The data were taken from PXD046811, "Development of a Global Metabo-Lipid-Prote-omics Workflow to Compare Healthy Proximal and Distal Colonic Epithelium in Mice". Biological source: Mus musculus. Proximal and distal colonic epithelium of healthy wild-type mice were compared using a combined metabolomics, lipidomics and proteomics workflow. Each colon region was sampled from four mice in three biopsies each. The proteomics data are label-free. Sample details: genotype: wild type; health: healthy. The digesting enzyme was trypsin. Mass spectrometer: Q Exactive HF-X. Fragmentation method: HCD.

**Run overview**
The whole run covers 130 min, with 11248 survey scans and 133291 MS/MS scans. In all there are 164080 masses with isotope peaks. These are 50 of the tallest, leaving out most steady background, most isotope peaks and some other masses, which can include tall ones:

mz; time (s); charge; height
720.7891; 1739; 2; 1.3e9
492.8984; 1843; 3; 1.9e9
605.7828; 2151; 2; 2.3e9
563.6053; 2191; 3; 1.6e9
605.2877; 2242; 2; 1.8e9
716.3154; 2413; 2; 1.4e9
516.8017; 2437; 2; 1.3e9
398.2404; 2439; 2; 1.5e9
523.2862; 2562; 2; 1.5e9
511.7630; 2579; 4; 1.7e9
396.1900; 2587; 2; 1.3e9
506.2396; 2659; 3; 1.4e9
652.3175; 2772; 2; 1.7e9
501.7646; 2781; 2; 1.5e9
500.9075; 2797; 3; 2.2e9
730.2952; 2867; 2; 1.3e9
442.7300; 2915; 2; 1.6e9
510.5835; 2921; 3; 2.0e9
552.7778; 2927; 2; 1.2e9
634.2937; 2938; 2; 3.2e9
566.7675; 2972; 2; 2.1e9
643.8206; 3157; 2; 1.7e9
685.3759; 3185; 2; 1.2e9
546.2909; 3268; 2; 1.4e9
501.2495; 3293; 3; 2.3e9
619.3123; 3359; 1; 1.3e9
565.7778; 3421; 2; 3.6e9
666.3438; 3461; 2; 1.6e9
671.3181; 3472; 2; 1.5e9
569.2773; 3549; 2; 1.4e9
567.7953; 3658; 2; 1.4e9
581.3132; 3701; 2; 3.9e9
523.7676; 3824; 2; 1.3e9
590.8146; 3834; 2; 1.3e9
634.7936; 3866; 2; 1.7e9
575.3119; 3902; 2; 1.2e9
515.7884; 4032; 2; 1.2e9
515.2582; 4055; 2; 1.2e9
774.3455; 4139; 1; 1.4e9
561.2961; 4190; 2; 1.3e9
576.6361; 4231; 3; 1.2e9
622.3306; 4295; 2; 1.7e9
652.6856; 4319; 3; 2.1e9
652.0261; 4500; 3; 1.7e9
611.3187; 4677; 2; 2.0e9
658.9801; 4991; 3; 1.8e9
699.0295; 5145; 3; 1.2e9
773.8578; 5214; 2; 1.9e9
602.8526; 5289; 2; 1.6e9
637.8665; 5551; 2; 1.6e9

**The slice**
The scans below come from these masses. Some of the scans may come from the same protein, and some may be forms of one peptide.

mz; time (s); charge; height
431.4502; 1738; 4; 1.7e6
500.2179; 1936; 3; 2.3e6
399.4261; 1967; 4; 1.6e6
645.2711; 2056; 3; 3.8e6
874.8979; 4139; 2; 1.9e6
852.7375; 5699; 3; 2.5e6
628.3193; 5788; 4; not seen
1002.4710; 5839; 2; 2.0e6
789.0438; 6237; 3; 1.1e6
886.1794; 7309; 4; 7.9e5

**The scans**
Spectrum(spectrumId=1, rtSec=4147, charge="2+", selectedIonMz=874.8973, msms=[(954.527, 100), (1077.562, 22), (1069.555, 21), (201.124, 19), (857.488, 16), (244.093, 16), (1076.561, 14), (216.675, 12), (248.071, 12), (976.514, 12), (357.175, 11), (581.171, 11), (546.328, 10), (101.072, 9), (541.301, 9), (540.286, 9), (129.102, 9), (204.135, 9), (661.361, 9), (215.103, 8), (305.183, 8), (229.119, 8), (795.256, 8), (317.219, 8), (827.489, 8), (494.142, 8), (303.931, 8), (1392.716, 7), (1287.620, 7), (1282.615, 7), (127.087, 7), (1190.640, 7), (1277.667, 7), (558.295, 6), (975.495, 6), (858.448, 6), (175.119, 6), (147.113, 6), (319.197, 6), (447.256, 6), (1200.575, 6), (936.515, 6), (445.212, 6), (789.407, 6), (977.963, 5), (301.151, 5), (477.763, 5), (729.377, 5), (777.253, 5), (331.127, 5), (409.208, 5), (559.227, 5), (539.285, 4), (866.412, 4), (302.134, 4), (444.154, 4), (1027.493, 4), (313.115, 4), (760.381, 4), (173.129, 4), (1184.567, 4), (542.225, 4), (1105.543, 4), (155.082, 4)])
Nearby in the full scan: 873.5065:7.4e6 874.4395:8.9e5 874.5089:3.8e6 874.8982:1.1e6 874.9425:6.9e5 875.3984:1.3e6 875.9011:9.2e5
Peptide: VDSC(cam)SMDPPVDQLTGK (99%)
Peak assignments: 101.07 immonium Q, 129.10 y1-H2O, 147.11 y1, 204.14 y2, 215.10 b2, 302.13 b3, 305.18 y3, 409.21 internal DPPV, 444.15 b4-H2O, 477.76 y9++, 494.14 internal C(cam)SMD, 546.33 y5, 661.36 y6, 777.25 b7-H2O, 795.26 b7, 857.49 y8, 936.52 y9-H2O, 954.53 y9, 1069.56 y10, 1200.58 y11, 1287.62 y12
Likely co-fragmented peptide: DIQDSLTVSNEVQTAK, charge 2, m/z 874.43; its peaks: 229.12 b2, 319.20 y3, 357.18 b3, 447.26 y4, 789.41 y7, 1076.56 y10

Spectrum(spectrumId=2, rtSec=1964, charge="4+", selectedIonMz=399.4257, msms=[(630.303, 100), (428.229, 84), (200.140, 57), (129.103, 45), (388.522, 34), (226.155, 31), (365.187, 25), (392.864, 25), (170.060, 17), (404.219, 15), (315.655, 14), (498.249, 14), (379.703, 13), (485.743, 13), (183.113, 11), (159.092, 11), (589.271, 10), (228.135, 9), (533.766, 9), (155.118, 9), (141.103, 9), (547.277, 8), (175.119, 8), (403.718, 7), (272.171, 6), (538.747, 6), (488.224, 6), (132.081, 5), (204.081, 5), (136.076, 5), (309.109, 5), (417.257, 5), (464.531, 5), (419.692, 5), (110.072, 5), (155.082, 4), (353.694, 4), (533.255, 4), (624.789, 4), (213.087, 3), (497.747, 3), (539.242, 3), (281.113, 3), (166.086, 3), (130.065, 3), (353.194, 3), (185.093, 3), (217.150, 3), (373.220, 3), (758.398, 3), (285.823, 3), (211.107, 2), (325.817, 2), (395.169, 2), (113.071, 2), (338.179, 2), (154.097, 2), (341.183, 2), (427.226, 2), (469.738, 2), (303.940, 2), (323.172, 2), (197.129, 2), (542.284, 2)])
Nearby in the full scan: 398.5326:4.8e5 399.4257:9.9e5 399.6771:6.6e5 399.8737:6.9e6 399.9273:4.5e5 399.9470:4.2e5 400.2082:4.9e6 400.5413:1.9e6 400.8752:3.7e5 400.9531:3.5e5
Peptide: WC(cam)ATTHNYDRDR (99%)
Peak assignments: 110.07 immonium H, 136.08 immonium Y, 159.09 immonium W, 175.12 y1, 325.82 y7+++, 395.17 precursor-NH3++++, 419.69 y6++, 488.22 y7++, 538.75 y8++, 589.27 y9++, 624.79 y10++

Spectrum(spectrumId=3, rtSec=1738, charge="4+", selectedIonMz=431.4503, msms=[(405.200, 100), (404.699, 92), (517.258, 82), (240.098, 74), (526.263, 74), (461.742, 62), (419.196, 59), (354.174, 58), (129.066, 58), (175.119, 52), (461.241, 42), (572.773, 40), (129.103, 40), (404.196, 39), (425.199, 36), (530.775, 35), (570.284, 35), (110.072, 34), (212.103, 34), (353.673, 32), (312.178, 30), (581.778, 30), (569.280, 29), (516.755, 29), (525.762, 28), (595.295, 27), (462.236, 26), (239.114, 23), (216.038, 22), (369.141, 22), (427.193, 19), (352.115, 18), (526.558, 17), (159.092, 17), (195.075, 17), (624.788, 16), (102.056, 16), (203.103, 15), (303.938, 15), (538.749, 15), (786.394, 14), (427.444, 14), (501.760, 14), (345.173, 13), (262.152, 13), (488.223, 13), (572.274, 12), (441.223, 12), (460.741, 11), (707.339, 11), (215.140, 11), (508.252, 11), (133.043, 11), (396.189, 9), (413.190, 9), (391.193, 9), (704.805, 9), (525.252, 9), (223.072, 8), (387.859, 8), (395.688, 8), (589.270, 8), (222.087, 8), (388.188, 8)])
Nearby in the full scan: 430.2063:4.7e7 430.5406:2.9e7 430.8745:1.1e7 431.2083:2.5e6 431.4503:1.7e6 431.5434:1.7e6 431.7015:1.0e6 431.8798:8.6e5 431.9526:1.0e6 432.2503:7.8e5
Against scan 2, the neutral mass is about 128.10 Da heavier. Shared peaks include scan 2's y1, y7++, y8++, y9++ and y10++.
Peptide: KWC(cam)ATTHNYDRDR (90%)
Peak assignments: 110.07 immonium H, 133.04 immonium C(cam), 159.09 immonium W, 175.12 y1, 427.19 precursor-NH3++++, 427.44 precursor-NH3++++ M+1, 488.22 y7++, 538.75 y8++, 589.27 y9++, 624.79 y10++, 704.81 y11++

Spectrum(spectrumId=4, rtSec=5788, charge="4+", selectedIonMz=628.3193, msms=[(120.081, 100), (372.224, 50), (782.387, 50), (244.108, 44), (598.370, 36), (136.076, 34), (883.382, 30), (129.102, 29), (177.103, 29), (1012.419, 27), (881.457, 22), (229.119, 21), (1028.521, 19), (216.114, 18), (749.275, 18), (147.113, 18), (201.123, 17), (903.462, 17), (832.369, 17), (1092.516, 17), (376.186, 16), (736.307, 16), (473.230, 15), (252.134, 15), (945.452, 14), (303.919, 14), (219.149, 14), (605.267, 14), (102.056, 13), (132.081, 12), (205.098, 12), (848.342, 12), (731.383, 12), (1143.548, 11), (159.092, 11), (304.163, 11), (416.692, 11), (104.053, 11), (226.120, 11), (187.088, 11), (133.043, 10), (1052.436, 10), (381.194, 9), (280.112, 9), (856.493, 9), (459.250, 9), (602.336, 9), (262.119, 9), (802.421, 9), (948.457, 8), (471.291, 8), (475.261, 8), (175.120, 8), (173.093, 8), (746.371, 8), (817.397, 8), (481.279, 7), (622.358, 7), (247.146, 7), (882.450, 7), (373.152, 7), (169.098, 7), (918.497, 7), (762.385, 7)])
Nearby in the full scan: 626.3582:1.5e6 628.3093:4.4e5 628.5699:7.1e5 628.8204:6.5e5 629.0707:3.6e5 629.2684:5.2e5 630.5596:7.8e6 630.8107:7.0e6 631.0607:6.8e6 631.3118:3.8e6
Peptide: GHHTDVANIFPATFVTAEMVPQK (90%)
Peak assignments: 102.06 immonium E, 104.05 immonium M, 120.08 immonium F, 129.10 y1-H2O, 147.11 y1, 372.22 y3, 416.69 b8++, 471.29 y4, 473.23 b9++, 602.34 y5, 731.38 y6, 802.42 y7, 832.37 b8, 903.46 y8, 945.45 b9, 1092.52 b10

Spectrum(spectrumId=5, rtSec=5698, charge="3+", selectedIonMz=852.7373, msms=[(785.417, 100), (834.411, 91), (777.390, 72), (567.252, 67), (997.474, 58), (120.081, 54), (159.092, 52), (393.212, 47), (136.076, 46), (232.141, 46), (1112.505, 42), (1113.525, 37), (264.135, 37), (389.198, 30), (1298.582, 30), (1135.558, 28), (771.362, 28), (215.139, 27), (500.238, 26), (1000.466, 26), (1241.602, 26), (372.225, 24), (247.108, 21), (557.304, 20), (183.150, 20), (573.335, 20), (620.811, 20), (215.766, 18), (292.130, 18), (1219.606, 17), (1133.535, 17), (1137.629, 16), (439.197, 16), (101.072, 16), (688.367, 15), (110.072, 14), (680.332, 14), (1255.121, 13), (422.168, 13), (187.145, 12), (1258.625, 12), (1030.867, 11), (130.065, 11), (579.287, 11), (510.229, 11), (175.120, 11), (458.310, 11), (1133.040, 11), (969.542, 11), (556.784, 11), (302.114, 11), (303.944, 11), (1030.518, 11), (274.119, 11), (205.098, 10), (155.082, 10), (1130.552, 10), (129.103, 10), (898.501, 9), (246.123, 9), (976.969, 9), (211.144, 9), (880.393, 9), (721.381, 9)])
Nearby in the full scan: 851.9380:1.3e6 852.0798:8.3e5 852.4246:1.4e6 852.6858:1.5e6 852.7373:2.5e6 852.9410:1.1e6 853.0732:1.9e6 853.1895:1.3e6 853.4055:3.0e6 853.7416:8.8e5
Peptide: QYFIQAHEIQWDYGPIGYDGR (99%)
Peak assignments: 101.07 a1, 110.07 immonium H, 120.08 immonium F, 136.08 immonium Y, 155.08 internal GP, 159.09 immonium W, 175.12 y1, 183.15 internal PI-CO, 211.14 internal PI, 232.14 y2, 247.11 y4-NH3++, 264.14 a2, 274.12 b2-H2O, 292.13 b2, 302.11 internal WD, 389.20 y7++, 422.17 b3-NH3, 439.20 b3, 500.24 b8-H2O++, 510.23 y4, 556.78 b9-H2O++, 567.25 y5, 620.81 b10-H2O++, 771.36 b12-H2O++, 777.39 y7, 834.41 y8, 997.47 y9, 1112.51 y10, 1133.04 y19++, 1133.54 y19++ M+1, 1241.60 b10-NH3, 1258.63 b10, 1298.58 y11
Likely co-fragmented peptide: FGLGPEPPRQPPFPGLSHGDADPAALPDDVALR, charge 4, m/z 852.44; its peaks: 205.10 b2, 458.31 y4, 573.34 y5, 688.37 y6, 785.42 y7, 898.50 y8, 969.54 y9, 1137.63 y11

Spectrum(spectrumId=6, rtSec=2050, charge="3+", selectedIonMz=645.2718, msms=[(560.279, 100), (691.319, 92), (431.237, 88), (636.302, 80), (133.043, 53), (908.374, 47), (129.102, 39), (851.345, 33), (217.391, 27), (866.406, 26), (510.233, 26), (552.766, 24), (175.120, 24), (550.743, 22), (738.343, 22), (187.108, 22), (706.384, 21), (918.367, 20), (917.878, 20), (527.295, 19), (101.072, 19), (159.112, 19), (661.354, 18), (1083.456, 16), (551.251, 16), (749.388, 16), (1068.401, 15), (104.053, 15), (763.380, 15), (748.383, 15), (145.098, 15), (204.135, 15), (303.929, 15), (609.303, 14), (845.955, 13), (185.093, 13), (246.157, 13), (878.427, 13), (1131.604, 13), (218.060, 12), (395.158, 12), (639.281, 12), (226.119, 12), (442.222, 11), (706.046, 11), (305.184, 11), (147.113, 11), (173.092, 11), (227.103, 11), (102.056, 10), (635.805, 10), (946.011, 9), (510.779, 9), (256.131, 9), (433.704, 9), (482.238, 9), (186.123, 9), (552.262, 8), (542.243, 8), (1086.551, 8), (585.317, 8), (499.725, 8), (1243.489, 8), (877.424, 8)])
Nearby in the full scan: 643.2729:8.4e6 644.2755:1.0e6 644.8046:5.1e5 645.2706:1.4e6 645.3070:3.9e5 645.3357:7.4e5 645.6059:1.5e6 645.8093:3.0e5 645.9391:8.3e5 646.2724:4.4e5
Peptide: VSEGHVEQC(cam)GC(cam)MEGQAR (99%)
Peak assignments: 101.07 immonium Q, 102.06 immonium E, 104.05 immonium M, 133.04 immonium C(cam), 159.11 a2, 175.12 y1, 187.11 b2, 218.06 internal C(cam)G, 246.16 y2, 431.24 y4, 433.70 b8++, 482.24 a5, 510.23 b5, 560.28 y5, 609.30 b6, 691.32 y6, 738.34 b7, 851.35 y7, 866.41 b8, 908.37 y8, 917.88 y16++, 1068.40 y9, 1083.46 b10, 1243.49 b11
Likely co-fragmented peptide: QGPEESGLGEGTK, charge 2, m/z 644.81; its peaks: 147.11 y1, 305.18 y3, 661.35 y7, 748.38 y8, 877.42 y9

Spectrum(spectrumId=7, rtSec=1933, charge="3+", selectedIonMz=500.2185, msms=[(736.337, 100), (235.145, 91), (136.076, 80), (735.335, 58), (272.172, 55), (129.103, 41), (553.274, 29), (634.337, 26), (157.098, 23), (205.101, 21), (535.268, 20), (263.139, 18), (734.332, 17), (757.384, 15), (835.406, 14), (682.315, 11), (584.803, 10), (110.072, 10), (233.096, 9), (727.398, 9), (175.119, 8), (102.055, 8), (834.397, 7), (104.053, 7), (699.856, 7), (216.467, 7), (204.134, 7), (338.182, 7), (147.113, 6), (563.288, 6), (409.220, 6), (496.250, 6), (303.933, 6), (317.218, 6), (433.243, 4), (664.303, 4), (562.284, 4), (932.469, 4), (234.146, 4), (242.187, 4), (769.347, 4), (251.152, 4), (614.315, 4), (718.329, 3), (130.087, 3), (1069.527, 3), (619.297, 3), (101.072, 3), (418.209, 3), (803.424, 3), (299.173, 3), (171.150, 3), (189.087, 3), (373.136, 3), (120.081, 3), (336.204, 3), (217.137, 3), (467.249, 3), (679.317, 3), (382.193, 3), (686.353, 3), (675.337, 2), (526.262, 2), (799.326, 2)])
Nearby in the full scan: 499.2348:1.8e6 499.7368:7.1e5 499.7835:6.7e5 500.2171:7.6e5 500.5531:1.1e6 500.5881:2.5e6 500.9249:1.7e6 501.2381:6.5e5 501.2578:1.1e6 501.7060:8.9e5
Peptide: MLHSC(cam)TSEGSAYR (99%)
Peak assignments: 102.06 immonium E, 104.05 immonium M, 110.07 immonium H, 136.08 immonium Y, 175.12 y1, 217.14 a2, 338.18 y2, 382.19 b3, 409.22 y3, 496.25 y4, 553.27 y5, 664.30 y6-H2O, 682.32 y6, 769.35 y7, 799.33 b7-H2O
Likely co-fragmented peptide: TMVVHEKQDDLGK, charge 3, m/z 500.59; its peaks: 147.11 y1, 204.13 y2, 233.10 b2, 317.22 y3, 803.42 y7, 932.47 y8, 1069.53 y9

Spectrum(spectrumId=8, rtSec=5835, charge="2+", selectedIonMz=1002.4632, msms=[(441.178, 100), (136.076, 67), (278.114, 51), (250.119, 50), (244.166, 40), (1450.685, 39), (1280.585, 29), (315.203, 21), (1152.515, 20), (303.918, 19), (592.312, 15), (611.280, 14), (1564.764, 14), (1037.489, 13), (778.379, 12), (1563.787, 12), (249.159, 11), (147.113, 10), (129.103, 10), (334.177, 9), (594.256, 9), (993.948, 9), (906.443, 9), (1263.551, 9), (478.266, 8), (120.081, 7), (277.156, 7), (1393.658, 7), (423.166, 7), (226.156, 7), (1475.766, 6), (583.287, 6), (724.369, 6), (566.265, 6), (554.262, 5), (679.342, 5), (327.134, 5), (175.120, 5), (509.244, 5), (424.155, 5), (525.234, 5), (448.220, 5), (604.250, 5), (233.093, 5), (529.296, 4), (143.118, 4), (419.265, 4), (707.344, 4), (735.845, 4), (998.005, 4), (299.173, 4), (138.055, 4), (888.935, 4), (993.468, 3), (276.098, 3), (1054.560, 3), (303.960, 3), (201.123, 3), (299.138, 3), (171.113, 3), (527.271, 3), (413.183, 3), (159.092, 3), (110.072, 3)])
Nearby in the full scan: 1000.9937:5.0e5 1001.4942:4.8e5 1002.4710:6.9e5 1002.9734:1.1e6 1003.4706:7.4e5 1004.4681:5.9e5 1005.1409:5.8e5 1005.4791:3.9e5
Peptide: NYYLGIQDMQWNYAPK (90%)
Peak assignments: 129.10 y1-H2O, 136.08 immonium Y, 143.12 internal LG-CO, 147.11 y1, 159.09 immonium W, 171.11 internal LG, 226.16 y2-H2O, 244.17 y2, 249.16 internal YL-CO, 250.12 a2, 277.16 internal YL, 278.11 b2, 299.14 internal YY-CO, 299.17 internal GIQ, 315.20 y3, 327.13 internal YY, 334.18 internal YLG, 413.18 a3, 423.17 b3-H2O, 424.16 b3-NH3, 441.18 b3, 478.27 y4, 554.26 b4, 583.29 a5, 592.31 y5, 594.26 b5-NH3, 611.28 b5, 707.34 b6-NH3, 724.37 b6, 906.44 y7, 993.47 precursor-H2O++, 993.95 precursor-NH3++, 1037.49 y8, 1152.52 y9, 1263.55 y10-NH3, 1280.59 y10, 1393.66 y11, 1450.69 y12

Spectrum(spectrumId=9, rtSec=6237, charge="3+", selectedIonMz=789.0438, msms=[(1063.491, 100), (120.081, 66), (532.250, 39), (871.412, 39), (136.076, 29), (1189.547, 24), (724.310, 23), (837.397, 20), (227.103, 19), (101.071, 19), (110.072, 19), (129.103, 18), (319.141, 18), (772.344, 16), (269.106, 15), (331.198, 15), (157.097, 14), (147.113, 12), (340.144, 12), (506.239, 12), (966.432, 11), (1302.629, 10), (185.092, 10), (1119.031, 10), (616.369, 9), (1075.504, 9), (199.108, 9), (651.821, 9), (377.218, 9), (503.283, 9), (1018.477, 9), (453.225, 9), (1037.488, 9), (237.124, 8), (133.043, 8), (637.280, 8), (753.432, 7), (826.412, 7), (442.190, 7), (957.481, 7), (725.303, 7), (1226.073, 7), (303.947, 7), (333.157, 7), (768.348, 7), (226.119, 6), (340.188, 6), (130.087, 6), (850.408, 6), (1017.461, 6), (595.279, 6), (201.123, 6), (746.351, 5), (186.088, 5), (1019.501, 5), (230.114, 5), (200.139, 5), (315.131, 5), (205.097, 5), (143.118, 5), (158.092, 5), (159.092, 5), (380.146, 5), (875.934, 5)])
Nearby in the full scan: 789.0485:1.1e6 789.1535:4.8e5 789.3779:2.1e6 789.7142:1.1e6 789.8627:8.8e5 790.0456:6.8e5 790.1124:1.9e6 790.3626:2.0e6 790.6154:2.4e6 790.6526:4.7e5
Peptide: MHAIN(deam)GFVFGNLPELSMC(cam)AQK (95%)
Peak assignments: 101.07 immonium Q, 110.07 immonium H, 120.08 immonium F, 129.10 y1-H2O, 130.09 y1-NH3, 133.04 immonium C(cam), 147.11 y1, 199.11 internal PE-CO, 201.12 internal LS, 205.10 internal GF, 227.10 internal PE, 269.11 b2, 319.14 y5++, 340.14 b3, 340.19 internal LPE, 453.23 b4, 506.24 y4, 532.25 y9++, 595.28 b11++, 637.28 y5, 651.82 b12++, 724.31 y6, 772.34 b7, 837.40 y7, 871.41 b8, 966.43 y8, 1018.48 b9, 1063.49 y9, 1075.50 b10, 1189.55 b11, 1302.63 b12

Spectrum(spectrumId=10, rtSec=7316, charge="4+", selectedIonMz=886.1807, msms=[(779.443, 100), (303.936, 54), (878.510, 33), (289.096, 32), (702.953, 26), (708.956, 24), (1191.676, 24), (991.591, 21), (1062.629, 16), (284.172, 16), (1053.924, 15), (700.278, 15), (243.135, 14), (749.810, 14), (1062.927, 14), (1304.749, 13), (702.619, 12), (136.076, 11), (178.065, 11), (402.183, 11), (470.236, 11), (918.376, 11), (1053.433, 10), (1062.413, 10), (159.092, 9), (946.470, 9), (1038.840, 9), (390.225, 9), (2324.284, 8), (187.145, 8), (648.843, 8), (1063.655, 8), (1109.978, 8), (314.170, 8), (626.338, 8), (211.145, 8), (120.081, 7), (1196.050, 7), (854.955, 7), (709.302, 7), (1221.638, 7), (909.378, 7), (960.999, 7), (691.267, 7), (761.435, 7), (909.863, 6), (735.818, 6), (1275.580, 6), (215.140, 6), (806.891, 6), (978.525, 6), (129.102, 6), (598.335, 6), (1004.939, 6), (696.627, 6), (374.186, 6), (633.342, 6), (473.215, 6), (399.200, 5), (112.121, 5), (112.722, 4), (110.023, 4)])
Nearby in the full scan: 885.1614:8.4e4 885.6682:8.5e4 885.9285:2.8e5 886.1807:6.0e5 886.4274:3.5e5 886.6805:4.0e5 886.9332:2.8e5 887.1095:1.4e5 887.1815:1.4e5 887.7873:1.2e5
Peptide: C(cam)QIAGWGHMDENVSSYSNSLLEALVPLVADHK picked at isotope +1 (98%)
Peak assignments: 129.10 y1-H2O, 136.08 immonium Y, 159.09 immonium W, 211.15 internal PL, 215.14 internal LE-CO, 243.14 internal LE, 284.17 y2, 289.10 b2, 314.17 internal LEA, 374.19 a3, 390.23 y7++, 399.20 y3, 402.18 b3, 470.24 y4, 473.22 b4, 691.27 b12-H2O++, 700.28 b12++, 749.81 b13++, 761.44 y7-H2O, 779.44 y7, 878.51 y8, 909.38 b16-H2O++, 909.86 b16-NH3++, 918.38 b16++, 978.53 y18++, 991.59 y9, 1053.43 b19-H2O++, 1053.92 b19-NH3++, 1062.63 y10, 1109.98 b20-H2O++, 1191.68 y11, 1304.75 y12

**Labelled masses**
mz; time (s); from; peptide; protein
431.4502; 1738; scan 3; KWC(cam)ATTHNYDRDR; Hgfac
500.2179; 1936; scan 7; MLHSC(cam)TSEGSAYR; Hgfac
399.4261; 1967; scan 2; WC(cam)ATTHNYDRDR; Hgfac
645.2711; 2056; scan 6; VSEGHVEQC(cam)GC(cam)MEGQAR; Hgfac
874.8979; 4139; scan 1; VDSC(cam)SMDPPVDQLTGK; Heph
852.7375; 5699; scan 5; QYFIQAHEIQWDYGPIGYDGR; Heph
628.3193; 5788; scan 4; GHHTDVANIFPATFVTAEMVPQK; Heph
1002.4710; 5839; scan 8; NYYLGIQDMQWNYAPK; Heph
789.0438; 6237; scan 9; MHAIN(deam)GFVFGNLPELSMC(cam)AQK; Heph
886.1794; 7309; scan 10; C(cam)QIAGWGHMDENVSSYSNSLLEALVPLVADHK picked at isotope +1; Hgfac

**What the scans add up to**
- Scans 1, 4, 5, 8 and 9: 5 peptides of Hephaestin (Heph, Q9Z0Z4). These scans cover residues 27-42, 268-288, 317-339, 363-378 and 381-401 of its 1157 residues.
- Scans 2, 3, 6, 7 and 10: 5 peptides of Hepatocyte growth factor activator serine protease (Hgfac, Q9R098). These scans cover residues 115-140, 217-233 and 533-564 of its 653 residues.